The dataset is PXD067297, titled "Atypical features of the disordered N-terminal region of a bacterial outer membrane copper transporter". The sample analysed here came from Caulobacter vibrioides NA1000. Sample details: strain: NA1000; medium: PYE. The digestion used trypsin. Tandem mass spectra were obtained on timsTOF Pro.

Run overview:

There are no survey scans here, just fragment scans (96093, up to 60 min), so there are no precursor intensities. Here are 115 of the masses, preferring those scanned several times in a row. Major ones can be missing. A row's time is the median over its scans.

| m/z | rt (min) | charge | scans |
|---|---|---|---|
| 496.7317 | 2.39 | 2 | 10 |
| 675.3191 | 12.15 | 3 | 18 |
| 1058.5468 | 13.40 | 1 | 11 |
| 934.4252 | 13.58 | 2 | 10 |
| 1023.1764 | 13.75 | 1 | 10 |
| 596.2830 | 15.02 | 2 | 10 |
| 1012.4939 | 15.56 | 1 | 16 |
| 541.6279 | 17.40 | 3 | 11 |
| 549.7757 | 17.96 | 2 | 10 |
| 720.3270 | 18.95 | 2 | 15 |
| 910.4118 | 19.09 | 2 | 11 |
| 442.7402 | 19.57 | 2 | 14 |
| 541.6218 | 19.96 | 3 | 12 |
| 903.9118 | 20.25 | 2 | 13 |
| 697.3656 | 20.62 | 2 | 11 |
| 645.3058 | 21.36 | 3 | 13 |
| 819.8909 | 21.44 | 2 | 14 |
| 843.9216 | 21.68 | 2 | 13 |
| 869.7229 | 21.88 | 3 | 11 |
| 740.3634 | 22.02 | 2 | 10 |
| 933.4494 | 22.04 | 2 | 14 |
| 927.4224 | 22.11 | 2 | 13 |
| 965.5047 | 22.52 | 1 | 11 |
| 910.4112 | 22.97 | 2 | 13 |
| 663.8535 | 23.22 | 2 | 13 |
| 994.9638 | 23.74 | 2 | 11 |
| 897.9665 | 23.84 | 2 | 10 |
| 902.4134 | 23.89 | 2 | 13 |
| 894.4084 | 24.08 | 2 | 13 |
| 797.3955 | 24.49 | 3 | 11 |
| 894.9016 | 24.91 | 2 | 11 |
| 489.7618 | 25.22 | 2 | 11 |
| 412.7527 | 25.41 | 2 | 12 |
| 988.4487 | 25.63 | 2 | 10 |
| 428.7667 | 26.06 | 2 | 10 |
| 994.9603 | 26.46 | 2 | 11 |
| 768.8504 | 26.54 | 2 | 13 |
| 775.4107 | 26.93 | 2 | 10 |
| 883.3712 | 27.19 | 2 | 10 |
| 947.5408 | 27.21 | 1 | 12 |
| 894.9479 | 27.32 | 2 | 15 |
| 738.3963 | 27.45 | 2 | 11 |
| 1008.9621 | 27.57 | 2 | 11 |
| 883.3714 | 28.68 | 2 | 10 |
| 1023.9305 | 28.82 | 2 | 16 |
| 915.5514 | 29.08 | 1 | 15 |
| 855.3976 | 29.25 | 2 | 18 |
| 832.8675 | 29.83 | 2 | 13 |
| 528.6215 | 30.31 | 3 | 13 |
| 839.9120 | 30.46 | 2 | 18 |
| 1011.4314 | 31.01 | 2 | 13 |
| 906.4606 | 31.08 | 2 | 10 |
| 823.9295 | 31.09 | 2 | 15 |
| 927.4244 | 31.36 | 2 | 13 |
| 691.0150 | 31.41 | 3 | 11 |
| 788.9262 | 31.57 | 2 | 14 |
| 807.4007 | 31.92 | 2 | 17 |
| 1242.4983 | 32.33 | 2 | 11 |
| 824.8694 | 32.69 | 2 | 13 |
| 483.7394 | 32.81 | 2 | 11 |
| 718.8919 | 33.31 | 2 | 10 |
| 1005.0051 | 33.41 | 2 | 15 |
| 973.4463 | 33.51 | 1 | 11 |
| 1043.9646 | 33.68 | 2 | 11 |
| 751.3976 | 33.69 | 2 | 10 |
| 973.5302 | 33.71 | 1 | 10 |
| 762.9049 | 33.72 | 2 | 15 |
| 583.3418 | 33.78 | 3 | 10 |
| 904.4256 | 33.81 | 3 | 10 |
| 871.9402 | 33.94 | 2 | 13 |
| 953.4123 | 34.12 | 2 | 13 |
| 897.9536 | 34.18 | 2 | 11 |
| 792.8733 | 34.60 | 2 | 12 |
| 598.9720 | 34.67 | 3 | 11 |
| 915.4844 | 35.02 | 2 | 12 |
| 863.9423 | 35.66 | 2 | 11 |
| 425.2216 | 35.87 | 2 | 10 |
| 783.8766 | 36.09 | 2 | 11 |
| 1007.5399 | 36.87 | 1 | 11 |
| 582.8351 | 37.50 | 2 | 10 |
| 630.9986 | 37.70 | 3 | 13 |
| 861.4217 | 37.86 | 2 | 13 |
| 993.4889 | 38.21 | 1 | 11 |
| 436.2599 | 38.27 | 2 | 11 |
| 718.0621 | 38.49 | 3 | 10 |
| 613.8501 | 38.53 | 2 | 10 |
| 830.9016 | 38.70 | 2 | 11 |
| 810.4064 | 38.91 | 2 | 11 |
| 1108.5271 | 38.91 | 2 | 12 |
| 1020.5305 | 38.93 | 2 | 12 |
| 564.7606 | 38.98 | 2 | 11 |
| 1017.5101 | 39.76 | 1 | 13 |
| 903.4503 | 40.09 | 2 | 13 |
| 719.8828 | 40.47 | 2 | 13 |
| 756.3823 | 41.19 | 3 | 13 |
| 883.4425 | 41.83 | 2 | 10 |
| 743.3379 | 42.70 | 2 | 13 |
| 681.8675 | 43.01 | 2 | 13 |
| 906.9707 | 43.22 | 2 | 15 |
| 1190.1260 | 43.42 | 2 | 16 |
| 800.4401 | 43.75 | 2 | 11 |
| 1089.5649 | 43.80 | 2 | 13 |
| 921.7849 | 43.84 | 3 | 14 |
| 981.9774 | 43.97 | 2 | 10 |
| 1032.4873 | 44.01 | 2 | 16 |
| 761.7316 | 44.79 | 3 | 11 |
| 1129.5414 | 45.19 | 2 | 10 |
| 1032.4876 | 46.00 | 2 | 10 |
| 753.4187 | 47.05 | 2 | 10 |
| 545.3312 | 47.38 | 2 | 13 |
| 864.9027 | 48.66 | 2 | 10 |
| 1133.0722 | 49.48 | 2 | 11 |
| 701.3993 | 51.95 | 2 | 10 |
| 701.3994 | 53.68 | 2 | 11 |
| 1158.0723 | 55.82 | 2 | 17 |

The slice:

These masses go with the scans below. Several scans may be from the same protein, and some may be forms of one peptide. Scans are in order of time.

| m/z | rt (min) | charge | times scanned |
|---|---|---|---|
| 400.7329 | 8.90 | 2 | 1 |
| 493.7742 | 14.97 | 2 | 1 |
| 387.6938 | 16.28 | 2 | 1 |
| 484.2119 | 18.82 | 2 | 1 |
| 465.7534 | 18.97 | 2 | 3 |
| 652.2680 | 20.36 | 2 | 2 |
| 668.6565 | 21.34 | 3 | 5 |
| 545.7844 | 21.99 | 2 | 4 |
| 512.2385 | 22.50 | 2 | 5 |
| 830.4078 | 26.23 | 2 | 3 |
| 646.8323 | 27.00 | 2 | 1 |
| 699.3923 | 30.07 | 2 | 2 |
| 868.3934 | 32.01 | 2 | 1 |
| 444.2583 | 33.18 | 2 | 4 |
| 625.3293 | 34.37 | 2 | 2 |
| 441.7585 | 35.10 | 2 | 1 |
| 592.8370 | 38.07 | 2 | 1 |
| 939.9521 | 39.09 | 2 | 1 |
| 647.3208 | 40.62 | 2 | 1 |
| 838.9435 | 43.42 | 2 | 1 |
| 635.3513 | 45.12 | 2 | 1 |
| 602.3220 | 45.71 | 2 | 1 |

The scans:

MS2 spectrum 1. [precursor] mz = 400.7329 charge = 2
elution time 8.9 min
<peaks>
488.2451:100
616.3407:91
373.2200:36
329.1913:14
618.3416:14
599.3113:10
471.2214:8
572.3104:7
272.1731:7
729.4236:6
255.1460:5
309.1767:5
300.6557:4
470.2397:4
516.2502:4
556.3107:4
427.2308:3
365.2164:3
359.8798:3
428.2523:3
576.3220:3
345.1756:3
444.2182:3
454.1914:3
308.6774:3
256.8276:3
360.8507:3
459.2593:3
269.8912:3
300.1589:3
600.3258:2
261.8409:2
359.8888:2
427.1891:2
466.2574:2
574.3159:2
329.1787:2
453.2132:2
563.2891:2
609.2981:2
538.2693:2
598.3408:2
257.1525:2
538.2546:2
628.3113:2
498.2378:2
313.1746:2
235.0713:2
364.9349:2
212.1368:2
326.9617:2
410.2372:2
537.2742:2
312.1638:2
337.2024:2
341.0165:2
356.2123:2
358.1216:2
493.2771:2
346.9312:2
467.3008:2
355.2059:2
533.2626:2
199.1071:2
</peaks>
Identified fragments: 199.1071 int TP, 255.1460 y2-NH3, 272.1731 y2, 300.1589 y5-NH3(2+), 308.6774 y5(2+), 345.1756 int KDT, 355.2059 y3-H2O, 356.2123 y6-H2O(2+), 365.2164 y6(2+), 373.2200 y3, 410.2372 b4-H2O, 428.2523 b4, 470.2397 y4-H2O, 471.2214 y4-NH3, 488.2451 y4, 598.3408 y5-H2O, 599.3113 y5-NH3, 616.3407 y5, 729.4236 y6
Proposed sequence: ALKDTPR
Confidence: secure
Protein: Acid phosphatase (CCNA_00363, A0A0H3C548)

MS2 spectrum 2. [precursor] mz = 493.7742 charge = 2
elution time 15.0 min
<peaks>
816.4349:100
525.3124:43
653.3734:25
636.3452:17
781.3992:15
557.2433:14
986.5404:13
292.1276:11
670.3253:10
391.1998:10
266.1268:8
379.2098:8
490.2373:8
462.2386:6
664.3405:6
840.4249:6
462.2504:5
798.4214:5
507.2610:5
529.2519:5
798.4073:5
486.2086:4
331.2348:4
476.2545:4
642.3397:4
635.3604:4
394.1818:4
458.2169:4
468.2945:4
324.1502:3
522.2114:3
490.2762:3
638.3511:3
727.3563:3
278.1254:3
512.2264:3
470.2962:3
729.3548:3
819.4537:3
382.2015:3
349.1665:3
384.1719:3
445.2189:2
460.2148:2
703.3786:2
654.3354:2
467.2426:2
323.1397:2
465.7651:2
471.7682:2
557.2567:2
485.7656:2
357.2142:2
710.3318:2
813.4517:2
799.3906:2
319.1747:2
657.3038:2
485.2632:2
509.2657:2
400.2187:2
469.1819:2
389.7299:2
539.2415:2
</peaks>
Identified fragments: 266.1268 int GHA, 292.1276 int YQ, 331.2348 y3, 379.2098 int GHAL, 394.1818 int QGHA, 462.2386 b4, 468.2945 y4, 485.2632 precursor-NH3(2+), 485.7656 precursor-NH3(2+) iso1, 486.2086 int YQGH, 525.3124 y5, 636.3452 y6-NH3, 653.3734 y6, 710.3318 b7-NH3, 727.3563 b7, 816.4349 y7, 840.4249 b8, 986.5404 precursor
Proposed sequence: GIYQGHALK
Confidence: secure
Protein: DUF3052 domain-containing protein (CCNA_02657, A0A0H3CB58)

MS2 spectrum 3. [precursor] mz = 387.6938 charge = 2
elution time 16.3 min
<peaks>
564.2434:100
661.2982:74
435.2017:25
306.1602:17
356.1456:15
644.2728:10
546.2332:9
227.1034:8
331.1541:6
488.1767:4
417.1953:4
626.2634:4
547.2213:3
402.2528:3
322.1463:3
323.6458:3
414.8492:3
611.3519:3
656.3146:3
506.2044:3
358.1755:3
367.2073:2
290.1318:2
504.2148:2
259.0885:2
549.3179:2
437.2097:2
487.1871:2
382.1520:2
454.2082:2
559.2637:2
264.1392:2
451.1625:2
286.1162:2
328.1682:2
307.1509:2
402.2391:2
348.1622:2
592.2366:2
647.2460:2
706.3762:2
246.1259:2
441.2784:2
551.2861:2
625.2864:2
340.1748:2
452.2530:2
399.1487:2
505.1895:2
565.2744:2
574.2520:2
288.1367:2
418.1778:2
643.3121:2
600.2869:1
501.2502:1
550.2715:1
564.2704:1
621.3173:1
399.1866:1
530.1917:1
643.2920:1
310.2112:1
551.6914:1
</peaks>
Identified fragments: none made
Proposed sequence: none found

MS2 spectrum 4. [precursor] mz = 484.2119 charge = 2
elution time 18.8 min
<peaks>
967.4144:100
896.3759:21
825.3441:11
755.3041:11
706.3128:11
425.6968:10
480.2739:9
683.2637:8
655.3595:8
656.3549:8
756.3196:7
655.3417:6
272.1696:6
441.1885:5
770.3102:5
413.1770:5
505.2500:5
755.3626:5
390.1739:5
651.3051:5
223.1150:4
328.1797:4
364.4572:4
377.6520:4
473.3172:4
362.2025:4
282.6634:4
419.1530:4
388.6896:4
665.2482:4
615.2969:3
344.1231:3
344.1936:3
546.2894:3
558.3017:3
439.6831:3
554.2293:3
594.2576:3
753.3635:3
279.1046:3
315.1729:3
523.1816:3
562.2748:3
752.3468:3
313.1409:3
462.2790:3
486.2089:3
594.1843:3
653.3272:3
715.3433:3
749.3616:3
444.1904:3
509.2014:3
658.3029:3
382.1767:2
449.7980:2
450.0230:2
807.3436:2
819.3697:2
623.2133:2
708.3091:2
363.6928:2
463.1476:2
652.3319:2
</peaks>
Identified fragments: none made
Proposed sequence: not identified

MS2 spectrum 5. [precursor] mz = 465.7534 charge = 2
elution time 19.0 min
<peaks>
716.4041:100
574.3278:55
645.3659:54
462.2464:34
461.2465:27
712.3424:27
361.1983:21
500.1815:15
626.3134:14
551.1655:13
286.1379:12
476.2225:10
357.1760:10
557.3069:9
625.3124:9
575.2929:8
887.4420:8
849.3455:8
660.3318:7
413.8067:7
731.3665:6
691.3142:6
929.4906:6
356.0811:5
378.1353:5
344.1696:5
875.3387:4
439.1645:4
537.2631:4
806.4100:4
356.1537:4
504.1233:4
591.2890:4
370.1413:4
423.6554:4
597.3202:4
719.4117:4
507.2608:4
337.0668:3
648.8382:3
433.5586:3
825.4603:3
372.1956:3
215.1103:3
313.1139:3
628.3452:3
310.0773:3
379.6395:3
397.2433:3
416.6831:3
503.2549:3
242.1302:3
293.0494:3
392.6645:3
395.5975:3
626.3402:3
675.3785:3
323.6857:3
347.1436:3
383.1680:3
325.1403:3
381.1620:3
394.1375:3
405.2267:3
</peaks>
Identified fragments: 286.1379 b3, 357.1760 b4, 372.1956 y3-H2O, 461.2465 y4, 557.3069 y5-NH3, 574.3278 y5, 628.3452 y6-NH3, 645.3659 y6, 716.4041 y7
Proposed sequence: DVAAIAQSR
Confidence: secure
Protein: SURF1-like protein (CCNA_01847, A0A0H3CAG2)

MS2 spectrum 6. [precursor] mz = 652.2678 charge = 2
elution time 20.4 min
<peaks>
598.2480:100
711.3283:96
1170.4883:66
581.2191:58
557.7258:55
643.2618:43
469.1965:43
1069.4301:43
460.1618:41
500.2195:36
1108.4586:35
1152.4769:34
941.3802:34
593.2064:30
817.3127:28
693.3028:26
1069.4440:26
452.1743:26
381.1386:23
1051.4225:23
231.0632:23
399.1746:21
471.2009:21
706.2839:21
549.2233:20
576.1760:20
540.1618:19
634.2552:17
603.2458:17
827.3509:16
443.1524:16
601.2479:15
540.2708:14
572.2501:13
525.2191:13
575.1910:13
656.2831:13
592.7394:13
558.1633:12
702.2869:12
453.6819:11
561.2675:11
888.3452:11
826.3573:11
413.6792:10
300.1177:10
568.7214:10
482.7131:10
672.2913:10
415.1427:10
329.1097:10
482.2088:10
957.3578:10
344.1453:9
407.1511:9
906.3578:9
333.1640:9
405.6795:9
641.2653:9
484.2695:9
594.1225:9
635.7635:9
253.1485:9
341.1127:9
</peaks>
Identified fragments: 344.1453 int IDD, 381.1386 b4-NH3, 452.1743 b5-NH3, 460.1618 y4-H2O, 469.1965 b5, 575.1910 y5-H2O, 576.1760 y5-NH3, 581.2191 b6-NH3, 593.2064 y5, 598.2480 b6, 643.2618 precursor-H2O(2+), 706.2839 y6, 711.3283 b7, 817.3127 y7-H2O, 826.3573 b8, 888.3452 y8-H2O, 906.3578 y8, 941.3802 b9, 1051.4225 b10-H2O, 1069.4440 b10, 1152.4769 b11-H2O, 1170.4883 b11
Proposed sequence: NGPEAEIDDQTD
Confidence: secure
Protein: UPF0339 protein CC_2965 (CC_2965, Q9A478)

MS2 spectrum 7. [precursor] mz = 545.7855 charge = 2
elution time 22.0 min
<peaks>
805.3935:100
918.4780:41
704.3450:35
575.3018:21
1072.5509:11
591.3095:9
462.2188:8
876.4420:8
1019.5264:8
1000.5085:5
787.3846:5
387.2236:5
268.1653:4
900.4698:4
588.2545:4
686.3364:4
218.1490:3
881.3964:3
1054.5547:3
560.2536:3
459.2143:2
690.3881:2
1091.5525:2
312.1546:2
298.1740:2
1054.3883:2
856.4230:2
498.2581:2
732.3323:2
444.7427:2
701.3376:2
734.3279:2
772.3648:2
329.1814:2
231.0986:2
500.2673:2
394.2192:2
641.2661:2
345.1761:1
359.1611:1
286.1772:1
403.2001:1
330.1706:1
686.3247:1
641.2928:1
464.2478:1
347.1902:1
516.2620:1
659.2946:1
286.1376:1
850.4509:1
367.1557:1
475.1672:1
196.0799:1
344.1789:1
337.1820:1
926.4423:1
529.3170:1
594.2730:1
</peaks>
Identified fragments: 218.1490 y2, 231.0986 int TE, 268.1653 b3-H2O, 286.1772 b3, 329.1814 y3-H2O, 344.1789 int ITE, 347.1902 y3, 387.2236 b4, 403.2001 y7(2+), 462.2188 y4, 498.2581 b5-H2O, 516.2620 b5, 575.3018 y5, 686.3364 y6-H2O, 704.3450 y6, 787.3846 y7-H2O, 805.3935 y7, 900.4698 y8-H2O, 918.4780 y8, 926.4423 b9-H2O, 1019.5264 y9
Proposed sequence: ATITEIDEAK
Confidence: secure
Protein: 3-hydroxybutyryl-CoA dehydratase (CCNA_00741, A0A0H3C6G7)

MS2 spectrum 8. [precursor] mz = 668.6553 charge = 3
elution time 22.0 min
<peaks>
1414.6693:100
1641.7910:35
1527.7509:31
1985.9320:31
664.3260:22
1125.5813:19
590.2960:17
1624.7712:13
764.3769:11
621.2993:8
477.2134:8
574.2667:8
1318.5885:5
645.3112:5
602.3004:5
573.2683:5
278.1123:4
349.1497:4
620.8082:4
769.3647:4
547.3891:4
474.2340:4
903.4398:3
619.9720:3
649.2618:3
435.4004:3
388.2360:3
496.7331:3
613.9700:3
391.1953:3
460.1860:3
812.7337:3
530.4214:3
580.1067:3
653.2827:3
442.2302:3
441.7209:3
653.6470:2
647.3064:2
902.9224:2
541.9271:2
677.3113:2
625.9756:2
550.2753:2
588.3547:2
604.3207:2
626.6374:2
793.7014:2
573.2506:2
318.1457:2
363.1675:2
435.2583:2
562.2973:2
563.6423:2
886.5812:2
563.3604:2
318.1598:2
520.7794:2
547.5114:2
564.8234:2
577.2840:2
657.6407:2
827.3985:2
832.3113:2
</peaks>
Identified fragments: none made
Proposed sequence: unidentified

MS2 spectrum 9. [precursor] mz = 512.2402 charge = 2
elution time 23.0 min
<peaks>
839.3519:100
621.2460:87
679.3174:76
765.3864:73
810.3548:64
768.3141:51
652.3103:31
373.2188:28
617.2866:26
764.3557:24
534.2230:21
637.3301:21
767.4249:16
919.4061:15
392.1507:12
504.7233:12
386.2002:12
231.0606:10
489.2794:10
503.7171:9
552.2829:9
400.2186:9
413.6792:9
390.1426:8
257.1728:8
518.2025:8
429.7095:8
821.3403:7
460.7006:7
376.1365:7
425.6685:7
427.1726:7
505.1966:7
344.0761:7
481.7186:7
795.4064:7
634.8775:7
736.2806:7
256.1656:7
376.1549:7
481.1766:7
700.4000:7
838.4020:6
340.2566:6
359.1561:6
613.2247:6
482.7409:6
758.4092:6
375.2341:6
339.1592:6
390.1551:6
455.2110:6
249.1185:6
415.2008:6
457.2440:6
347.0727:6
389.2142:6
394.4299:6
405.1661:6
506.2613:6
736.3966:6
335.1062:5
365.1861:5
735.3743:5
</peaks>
Identified fragments: 256.1656 b3, 621.2460 y5, 768.3141 y6, 821.3403 y7-H2O, 839.3519 y7
Proposed sequence: ALAFSDEDR
Confidence: secure
Protein: Coproporphyrinogen-III oxidase (hemN, A0A0H3C9G8)

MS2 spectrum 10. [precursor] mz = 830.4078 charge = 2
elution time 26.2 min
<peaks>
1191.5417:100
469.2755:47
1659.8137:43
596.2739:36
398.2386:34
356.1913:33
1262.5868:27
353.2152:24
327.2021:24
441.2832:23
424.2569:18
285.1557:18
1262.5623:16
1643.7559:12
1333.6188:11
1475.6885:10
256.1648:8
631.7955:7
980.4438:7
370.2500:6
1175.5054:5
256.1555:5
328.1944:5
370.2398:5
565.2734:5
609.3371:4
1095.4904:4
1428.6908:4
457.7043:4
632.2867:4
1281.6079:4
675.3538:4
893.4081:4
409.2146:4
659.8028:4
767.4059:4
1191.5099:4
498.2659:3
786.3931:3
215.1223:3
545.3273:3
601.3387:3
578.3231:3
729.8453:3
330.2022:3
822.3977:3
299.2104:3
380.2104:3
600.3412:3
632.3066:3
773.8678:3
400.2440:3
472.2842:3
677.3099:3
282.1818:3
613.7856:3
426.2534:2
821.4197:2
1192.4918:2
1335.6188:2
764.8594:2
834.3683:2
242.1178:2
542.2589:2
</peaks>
Identified fragments: 256.1648 b3, 285.1557 int AAAA, 299.2104 a4, 327.2021 b4, 398.2386 b5, 441.2832 a6, 469.2755 b6, 565.2734 y5, 596.2739 y11(2+), 631.7955 y12(2+), 729.8453 y15-NH3(2+), 764.8594 y16-H2O(2+), 767.4059 b9, 773.8678 y16(2+), 821.4197 b10-NH3, 893.4081 y8, 980.4438 y9, 1191.5417 y11, 1262.5868 y12, 1281.6079 b14, 1333.6188 y13, 1428.6908 b15, 1475.6885 y15, 1659.8137 precursor
Proposed sequence: IAAAAAPNSAEQDAFGR
Confidence: secure
Protein: Beta-glucosidase (CCNA_02220, A0A0H3C9V1)

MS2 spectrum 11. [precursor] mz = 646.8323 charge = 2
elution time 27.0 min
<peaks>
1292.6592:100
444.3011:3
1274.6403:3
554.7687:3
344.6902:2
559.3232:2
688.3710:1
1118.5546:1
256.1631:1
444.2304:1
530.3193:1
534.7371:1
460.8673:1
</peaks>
Identified fragments: 256.1631 b3, 344.6902 y5(2+), 444.3011 y3, 554.7687 y9(2+), 559.3232 y4, 688.3710 y5, 1118.5546 b10, 1292.6592 precursor
Proposed sequence: ALAFSDEDRLR
Confidence: probable
Protein: Coproporphyrinogen-III oxidase (hemN, A0A0H3C9G8)

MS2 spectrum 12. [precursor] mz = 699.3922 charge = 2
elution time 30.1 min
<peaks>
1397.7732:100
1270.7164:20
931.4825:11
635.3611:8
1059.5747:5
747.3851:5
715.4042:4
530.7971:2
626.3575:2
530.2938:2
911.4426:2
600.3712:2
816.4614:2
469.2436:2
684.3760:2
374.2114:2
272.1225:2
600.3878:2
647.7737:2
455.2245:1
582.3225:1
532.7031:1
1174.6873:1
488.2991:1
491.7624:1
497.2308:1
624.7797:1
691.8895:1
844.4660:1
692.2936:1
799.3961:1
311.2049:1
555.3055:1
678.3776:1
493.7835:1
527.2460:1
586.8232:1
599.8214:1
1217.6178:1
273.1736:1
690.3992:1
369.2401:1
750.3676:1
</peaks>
Identified fragments: 374.2114 y4, 530.2938 y10(2+), 530.7971 y10(2+) iso1, 582.3225 b6, 600.3878 y6, 626.3575 y12-H2O(2+), 635.3611 y12(2+), 715.4042 y7, 816.4614 y8, 931.4825 y9, 1059.5747 y10, 1397.7732 precursor
Proposed sequence: GAPLKDTDILGAAR
Confidence: secure
Protein: DUF3052 domain-containing protein (CCNA_02657, A0A0H3CB58)

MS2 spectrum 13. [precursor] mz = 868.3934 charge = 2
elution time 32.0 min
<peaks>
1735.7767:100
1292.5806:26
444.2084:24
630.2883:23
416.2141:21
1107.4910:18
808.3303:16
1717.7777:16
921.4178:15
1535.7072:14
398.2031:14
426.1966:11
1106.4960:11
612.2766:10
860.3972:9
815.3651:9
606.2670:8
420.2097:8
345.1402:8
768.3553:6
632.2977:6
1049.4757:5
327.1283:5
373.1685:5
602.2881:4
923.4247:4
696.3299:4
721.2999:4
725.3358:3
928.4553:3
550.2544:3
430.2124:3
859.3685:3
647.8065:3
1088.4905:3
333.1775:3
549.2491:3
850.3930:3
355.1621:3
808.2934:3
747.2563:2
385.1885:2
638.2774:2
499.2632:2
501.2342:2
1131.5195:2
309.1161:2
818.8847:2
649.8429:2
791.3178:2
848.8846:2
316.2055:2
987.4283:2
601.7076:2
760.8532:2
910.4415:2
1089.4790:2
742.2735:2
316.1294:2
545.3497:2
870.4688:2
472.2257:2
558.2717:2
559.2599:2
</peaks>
Identified fragments: 327.1283 b4-H2O, 333.1775 y3, 345.1402 b4, 416.2141 a5, 420.2097 y4, 426.1966 b5-H2O, 444.2084 b5, 549.2491 y5, 606.2670 y6, 612.2766 b6-H2O, 630.2883 b6, 638.2774 y12-NH3(2+), 696.3299 y13(2+), 721.2999 y7, 768.3553 y15(2+), 808.3303 y8, 815.3651 b8, 910.4415 b9-H2O, 921.4178 y9, 928.4553 b9, 1049.4757 y10, 1088.4905 y11-H2O, 1089.4790 y11-NH3, 1106.4960 y11, 1292.5806 y12, 1535.7072 y15, 1735.7767 precursor
Proposed sequence: EASGVWGQLSDGESEGK
Confidence: secure
Protein: DUF3052 domain-containing protein (CCNA_02657, A0A0H3CB58)

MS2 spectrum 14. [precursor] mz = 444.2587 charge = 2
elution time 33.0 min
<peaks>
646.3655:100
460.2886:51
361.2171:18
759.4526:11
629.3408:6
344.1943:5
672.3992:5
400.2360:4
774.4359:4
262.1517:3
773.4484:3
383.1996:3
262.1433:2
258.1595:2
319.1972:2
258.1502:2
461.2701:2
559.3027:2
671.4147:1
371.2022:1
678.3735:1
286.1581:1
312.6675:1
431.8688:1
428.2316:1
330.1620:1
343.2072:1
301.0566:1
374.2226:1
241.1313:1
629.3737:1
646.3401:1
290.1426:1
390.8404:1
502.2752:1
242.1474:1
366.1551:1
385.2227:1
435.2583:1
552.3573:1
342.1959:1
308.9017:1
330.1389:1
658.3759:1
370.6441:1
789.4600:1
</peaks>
Identified fragments: 242.1474 b3, 258.1595 int WV-CO, 262.1517 y2, 286.1581 int WV, 343.2072 y3-H2O, 344.1943 y3-NH3, 361.2171 y3, 385.2227 int WVV, 400.2360 a4, 428.2316 b4, 435.2583 precursor-H2O(2+), 460.2886 y4, 629.3408 y5-NH3, 646.3655 y5, 759.4526 y6
Proposed sequence: GAIWVVSR
Confidence: secure
Protein: DUF3052 domain-containing protein (CCNA_02657, A0A0H3CB58)

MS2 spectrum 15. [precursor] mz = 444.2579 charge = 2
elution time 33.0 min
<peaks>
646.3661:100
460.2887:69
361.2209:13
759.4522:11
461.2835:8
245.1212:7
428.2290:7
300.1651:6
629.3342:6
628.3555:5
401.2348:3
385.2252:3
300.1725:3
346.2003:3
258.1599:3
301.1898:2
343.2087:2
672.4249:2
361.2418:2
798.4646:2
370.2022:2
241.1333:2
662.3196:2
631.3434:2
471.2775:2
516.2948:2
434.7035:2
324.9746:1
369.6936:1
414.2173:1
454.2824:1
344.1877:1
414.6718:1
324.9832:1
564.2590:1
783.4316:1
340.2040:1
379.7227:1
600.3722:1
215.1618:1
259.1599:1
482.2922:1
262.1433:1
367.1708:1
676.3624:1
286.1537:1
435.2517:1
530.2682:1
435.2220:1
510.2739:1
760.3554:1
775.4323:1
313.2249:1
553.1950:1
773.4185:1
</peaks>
Same precursor as scan 14 and at about the same time. Recurring here: that scan's b4, y3, y4, y5 and y6.
Identified fragments: 245.1212 y2-NH3, 258.1599 int WV-CO, 286.1537 int WV, 300.1725 int IW, 343.2087 y3-H2O, 361.2209 y3, 385.2252 int WVV, 428.2290 b4, 435.2517 precursor-H2O(2+), 460.2887 y4, 628.3555 y5-H2O, 629.3342 y5-NH3, 646.3661 y5, 759.4522 y6
Proposed sequence: GAIWVVSR
Confidence: secure
Protein: DUF3052 domain-containing protein (CCNA_02657, A0A0H3CB58)

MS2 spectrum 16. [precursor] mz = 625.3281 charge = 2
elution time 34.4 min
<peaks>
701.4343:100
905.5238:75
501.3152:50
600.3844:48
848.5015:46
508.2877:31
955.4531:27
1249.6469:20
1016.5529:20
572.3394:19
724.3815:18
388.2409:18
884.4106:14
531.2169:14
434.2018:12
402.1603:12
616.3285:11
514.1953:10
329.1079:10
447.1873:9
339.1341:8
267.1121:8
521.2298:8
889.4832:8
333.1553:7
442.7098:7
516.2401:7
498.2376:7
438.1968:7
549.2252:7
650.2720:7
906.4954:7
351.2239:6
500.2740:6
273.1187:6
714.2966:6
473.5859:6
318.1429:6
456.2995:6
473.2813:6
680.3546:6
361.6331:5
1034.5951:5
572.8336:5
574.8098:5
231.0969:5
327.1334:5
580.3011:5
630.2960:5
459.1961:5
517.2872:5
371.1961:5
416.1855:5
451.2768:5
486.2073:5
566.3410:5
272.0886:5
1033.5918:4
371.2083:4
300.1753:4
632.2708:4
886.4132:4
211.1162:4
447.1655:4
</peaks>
Identified fragments: 327.1334 b3-H2O, 333.1553 int QGF, 351.2239 y6(2+), 371.2083 y3-NH3, 402.1603 b4, 434.2018 int QGFT, 501.3152 y4, 508.2877 y9-H2O(2+), 517.2872 y9(2+), 531.2169 b5-H2O, 549.2252 b5, 574.8098 y10(2+), 600.3844 y5, 616.3285 precursor-H2O(2+), 632.2708 b6-H2O, 650.2720 b6, 701.4343 y6, 848.5015 y7, 905.5238 y8, 1016.5529 y9-NH3, 1033.5918 y9, 1034.5951 y9 iso1
Proposed sequence: TDQGFTVLVNR
Confidence: secure
Protein: SURF1-like protein (CCNA_01847, A0A0H3CAG2)

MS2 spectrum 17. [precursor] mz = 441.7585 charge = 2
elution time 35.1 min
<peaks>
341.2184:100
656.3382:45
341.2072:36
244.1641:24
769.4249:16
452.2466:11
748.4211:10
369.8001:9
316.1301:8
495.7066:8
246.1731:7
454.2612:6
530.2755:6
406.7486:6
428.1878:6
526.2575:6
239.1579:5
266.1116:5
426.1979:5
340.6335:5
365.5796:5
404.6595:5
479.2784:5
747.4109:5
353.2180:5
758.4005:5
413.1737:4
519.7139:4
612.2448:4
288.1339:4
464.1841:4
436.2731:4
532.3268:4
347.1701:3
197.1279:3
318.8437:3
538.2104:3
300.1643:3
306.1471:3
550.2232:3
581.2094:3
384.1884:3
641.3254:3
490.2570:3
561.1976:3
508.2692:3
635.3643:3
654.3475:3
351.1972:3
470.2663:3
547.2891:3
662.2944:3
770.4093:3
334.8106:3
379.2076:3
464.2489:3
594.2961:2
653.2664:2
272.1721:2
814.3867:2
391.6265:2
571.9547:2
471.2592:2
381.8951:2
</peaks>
Identified fragments: 244.1641 y2, 288.1339 int WE-CO, 316.1301 int WE, 341.2184 y3, 452.2466 y4-H2O, 470.2663 y4, 656.3382 y5, 769.4249 y6
Proposed sequence: LLWEPPK
Confidence: secure
Protein: DUF3052 domain-containing protein (CCNA_02657, A0A0H3CB58)

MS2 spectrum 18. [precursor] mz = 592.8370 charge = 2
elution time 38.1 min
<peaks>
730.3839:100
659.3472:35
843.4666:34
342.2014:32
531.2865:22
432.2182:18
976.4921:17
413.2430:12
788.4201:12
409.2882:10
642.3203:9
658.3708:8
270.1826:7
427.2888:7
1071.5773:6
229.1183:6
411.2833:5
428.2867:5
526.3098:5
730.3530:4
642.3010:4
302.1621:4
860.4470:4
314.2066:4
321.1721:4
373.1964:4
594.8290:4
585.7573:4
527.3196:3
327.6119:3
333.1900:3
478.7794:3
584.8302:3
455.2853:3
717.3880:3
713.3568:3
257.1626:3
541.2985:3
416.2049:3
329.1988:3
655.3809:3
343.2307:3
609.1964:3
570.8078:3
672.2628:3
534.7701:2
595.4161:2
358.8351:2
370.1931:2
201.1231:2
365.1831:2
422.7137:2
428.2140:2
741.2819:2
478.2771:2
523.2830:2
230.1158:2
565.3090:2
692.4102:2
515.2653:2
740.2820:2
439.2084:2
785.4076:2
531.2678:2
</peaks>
Identified fragments: 201.1231 a2, 229.1183 b2, 314.2066 a3, 321.1721 y5-H2O(2+), 342.2014 b3, 427.2888 a4, 428.2140 int AQVE, 432.2182 y3, 455.2853 b4, 478.7794 y8(2+), 531.2865 y4, 642.3203 y5-NH3, 659.3472 y5, 713.3568 y6-NH3, 730.3839 y6, 843.4666 y7, 1071.5773 y9
Proposed sequence: LDLIAQVEQR
Confidence: secure
Protein: SURF1-like protein (CCNA_01847, A0A0H3CAG2)

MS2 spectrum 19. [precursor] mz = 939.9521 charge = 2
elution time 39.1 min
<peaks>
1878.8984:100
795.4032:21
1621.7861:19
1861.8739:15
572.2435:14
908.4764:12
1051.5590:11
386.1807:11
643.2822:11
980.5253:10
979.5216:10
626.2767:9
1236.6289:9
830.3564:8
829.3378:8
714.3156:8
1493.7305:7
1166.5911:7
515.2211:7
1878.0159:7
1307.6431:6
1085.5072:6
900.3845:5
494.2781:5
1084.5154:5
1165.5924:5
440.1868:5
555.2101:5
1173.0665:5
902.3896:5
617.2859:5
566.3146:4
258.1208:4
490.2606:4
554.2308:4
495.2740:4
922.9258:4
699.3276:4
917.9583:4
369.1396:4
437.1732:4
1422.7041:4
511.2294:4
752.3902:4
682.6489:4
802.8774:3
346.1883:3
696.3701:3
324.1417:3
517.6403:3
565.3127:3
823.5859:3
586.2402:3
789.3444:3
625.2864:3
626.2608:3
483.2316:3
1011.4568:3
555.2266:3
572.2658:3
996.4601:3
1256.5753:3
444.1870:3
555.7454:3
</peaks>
Identified fragments: 258.1208 b2, 386.1807 b3, 440.1868 b4-NH3, 490.2606 y9(2+), 494.2781 y4, 554.2308 b5-H2O, 555.2266 b5-NH3, 565.3127 y5, 572.2435 b5, 626.2608 b6-NH3, 643.2822 b6, 714.3156 b7, 795.4032 y7, 802.8774 y16-NH3(2+), 829.3378 b8, 900.3845 b9, 908.4764 y8, 979.5216 y9, 980.5253 y9 iso1, 1084.5154 b11, 1165.5924 y11, 1166.5911 y11 iso1, 1236.6289 y12, 1307.6431 y13, 1422.7041 y14, 1493.7305 y15, 1621.7861 y16, 1878.8984 precursor
Proposed sequence: WAQADAADAALTEAGYVR
Confidence: secure
Protein: Coproporphyrinogen-III oxidase (hemN, A0A0H3C9G8)

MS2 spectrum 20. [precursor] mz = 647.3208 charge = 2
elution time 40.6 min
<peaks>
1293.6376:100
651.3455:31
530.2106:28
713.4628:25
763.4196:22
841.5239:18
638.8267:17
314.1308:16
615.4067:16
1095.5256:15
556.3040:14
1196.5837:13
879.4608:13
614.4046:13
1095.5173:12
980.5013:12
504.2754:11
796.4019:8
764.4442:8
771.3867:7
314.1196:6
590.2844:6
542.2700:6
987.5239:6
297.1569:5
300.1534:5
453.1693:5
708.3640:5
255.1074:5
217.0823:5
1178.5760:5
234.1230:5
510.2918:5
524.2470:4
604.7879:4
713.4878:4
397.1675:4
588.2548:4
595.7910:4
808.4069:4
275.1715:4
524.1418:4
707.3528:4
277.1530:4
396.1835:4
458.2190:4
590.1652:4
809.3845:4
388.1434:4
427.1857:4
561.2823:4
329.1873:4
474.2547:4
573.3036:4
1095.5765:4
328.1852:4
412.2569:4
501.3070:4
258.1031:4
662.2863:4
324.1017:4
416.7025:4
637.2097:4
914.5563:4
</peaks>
Identified fragments: 314.1308 b3, 397.1675 b4-H2O, 504.2754 y4, 530.2106 b5, 590.2844 y10-NH3(2+), 651.3455 y5, 764.4442 y6, 879.4608 y7, 980.5013 y8, 1095.5256 y9, 1178.5760 y10-H2O, 1196.5837 y10, 1293.6376 precursor
Proposed sequence: PTDTDIFESLR
Confidence: secure
Protein: PadR-family transcriptional regulator (CCNA_03064, A0A0H3CBB0)

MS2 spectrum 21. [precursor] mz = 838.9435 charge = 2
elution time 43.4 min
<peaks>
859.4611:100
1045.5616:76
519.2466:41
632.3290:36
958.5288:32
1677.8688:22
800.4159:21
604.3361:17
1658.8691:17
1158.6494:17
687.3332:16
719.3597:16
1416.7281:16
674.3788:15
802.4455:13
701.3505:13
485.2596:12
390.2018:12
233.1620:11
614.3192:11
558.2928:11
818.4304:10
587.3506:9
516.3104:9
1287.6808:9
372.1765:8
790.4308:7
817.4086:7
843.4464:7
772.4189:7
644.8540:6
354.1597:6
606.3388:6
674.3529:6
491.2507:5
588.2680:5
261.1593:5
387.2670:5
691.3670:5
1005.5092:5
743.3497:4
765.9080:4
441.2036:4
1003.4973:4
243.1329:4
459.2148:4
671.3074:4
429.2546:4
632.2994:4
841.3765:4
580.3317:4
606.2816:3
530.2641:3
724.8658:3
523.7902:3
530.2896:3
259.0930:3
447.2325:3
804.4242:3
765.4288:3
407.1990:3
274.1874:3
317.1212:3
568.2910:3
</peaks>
Identified fragments: 233.1620 a2, 243.1329 int LE, 259.0930 int EE, 261.1593 b2, 274.1874 y2, 372.1765 int LEE, 387.2670 y3, 390.2018 b3, 485.2596 int LEEL, 491.2507 a4, 516.3104 y4, 519.2466 b4, 587.3506 y5, 604.3361 a5, 614.3192 b5-H2O, 632.3290 b5, 674.3788 y6, 691.3670 a6, 701.3505 b6-H2O, 719.3597 b6, 790.4308 a7, 800.4159 b7-H2O, 802.4455 y7, 818.4304 b7, 859.4611 y8, 958.5288 y9, 1003.4973 b9, 1045.5616 y10, 1158.6494 y11, 1287.6808 y12, 1416.7281 y13
Proposed sequence: FLEELSVGQSAELVR
Confidence: secure
Protein: 3-hydroxybutyryl-CoA dehydratase (CCNA_00741, A0A0H3C6G7)

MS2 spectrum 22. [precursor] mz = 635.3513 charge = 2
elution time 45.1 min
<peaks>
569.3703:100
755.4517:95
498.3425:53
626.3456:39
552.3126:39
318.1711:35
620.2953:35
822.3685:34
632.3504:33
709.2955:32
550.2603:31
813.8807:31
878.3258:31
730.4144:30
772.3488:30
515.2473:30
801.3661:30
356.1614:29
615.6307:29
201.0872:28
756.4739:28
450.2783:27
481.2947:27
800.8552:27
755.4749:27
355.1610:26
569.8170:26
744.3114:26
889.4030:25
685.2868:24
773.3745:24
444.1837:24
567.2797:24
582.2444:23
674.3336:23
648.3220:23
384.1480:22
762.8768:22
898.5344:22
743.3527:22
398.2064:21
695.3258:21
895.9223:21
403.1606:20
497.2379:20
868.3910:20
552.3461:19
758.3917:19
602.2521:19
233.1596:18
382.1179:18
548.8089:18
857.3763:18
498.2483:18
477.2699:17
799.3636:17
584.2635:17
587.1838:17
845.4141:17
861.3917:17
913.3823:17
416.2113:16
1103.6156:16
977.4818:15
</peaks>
Identified fragments: 355.1610 b4-H2O, 444.1837 int DAAW, 497.2379 b6-H2O, 498.3425 y4, 515.2473 b6, 552.3461 y5-NH3, 569.3703 y5, 626.3456 precursor-H2O(2+), 755.4517 y6, 772.3488 b8
Proposed sequence: LGSDAAWAPLLR
Confidence: probable
Protein: NAD(FAD)-utilizing dehydrogenase (CCNA_00674, A0A0H3C4C5)

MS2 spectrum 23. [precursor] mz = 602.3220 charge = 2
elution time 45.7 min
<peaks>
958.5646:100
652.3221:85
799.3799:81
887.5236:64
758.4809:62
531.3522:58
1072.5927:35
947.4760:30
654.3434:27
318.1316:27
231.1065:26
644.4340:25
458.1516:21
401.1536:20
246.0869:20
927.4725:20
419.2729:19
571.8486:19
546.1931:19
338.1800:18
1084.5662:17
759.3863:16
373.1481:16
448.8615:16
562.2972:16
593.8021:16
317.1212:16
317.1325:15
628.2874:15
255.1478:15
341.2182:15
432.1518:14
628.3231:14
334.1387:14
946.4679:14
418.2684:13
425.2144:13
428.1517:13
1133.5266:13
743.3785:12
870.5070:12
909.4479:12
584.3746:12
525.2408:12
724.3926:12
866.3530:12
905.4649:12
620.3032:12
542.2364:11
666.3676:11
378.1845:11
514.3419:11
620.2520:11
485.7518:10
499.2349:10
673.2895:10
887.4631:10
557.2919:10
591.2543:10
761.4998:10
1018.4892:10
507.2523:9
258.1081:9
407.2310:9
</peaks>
Identified fragments: 246.0869 b2, 317.1325 b3, 341.2182 int NLL, 418.2684 y4, 428.1517 b4-H2O, 531.3522 y5, 593.8021 precursor-NH3(2+), 644.4340 y6, 673.2895 b6, 758.4809 y7, 870.5070 y8-NH3, 887.5236 y8, 958.5646 y9, 1072.5927 y10
Proposed sequence: MNAENLLSALK
Confidence: secure
Protein: Acid phosphatase (CCNA_00363, A0A0H3C548)

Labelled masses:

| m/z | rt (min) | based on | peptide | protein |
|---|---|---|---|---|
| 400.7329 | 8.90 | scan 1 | ALKDTPR | Acid phosphatase (A0A0H3C548) |
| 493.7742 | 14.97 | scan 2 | GIYQGHALK | DUF3052 domain-containing protein (A0A0H3CB58) |
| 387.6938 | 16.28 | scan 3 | unlabelled | - |
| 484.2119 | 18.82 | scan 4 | unlabelled | - |
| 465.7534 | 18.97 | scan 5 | DVAAIAQSR | SURF1-like protein (A0A0H3CAG2) |
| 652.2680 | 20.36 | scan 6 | NGPEAEIDDQTD | CC_2965 |
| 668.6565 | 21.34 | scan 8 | unlabelled | - |
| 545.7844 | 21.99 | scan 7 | ATITEIDEAK | 3-hydroxybutyryl-CoA dehydratase (A0A0H3C6G7) |
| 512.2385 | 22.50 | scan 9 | ALAFSDEDR | hemN |
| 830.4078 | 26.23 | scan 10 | IAAAAAPNSAEQDAFGR | Beta-glucosidase (A0A0H3C9V1) |
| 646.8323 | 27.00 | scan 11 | ALAFSDEDRLR | hemN |
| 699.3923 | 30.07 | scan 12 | GAPLKDTDILGAAR | DUF3052 domain-containing protein (A0A0H3CB58) |
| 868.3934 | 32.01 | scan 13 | EASGVWGQLSDGESEGK | DUF3052 domain-containing protein (A0A0H3CB58) |
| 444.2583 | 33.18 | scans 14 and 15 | GAIWVVSR | DUF3052 domain-containing protein (A0A0H3CB58) |
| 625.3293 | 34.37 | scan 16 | TDQGFTVLVNR | SURF1-like protein (A0A0H3CAG2) |
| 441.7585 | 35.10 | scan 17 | LLWEPPK | DUF3052 domain-containing protein (A0A0H3CB58) |
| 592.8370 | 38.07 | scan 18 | LDLIAQVEQR | SURF1-like protein (A0A0H3CAG2) |
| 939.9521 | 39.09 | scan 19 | WAQADAADAALTEAGYVR | hemN |
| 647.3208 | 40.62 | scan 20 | PTDTDIFESLR | PadR-family transcriptional regulator (A0A0H3CBB0) |
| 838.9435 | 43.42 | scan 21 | FLEELSVGQSAELVR | 3-hydroxybutyryl-CoA dehydratase (A0A0H3C6G7) |
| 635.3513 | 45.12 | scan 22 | LGSDAAWAPLLR | NAD(FAD)-utilizing dehydrogenase (A0A0H3C4C5) |
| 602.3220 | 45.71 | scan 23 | MNAENLLSALK | Acid phosphatase (A0A0H3C548) |

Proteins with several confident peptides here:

- Scans 1 and 23: 2 peptides of Acid phosphatase (CCNA_00363, A0A0H3C548). These scans cover residues 64-70 and 205-215 of its 258 residues.
- Scans 2, 12, 13, 14, 15 and 17: 5 peptides of DUF3052 domain-containing protein (CCNA_02657, A0A0H3CB58). These scans cover residues 4-27, 36-44, 147-154 and 158-171 of its 198 residues.
- Scans 5, 16 and 18: 3 peptides of SURF1-like protein (CCNA_01847, A0A0H3CAG2). These scans cover residues 38-47, 106-116 and 168-176 of its 245 residues.
- Scans 7 and 21: 2 peptides of 3-hydroxybutyryl-CoA dehydratase (CCNA_00741, A0A0H3C6G7). These scans cover residues 6-20 and 102-111 of its 141 residues.
- Scans 9, 11 and 19: 3 peptides of Coproporphyrinogen-III oxidase (hemN, A0A0H3C9G8). These scans cover residues 267-284 and 360-370 of its 454 residues.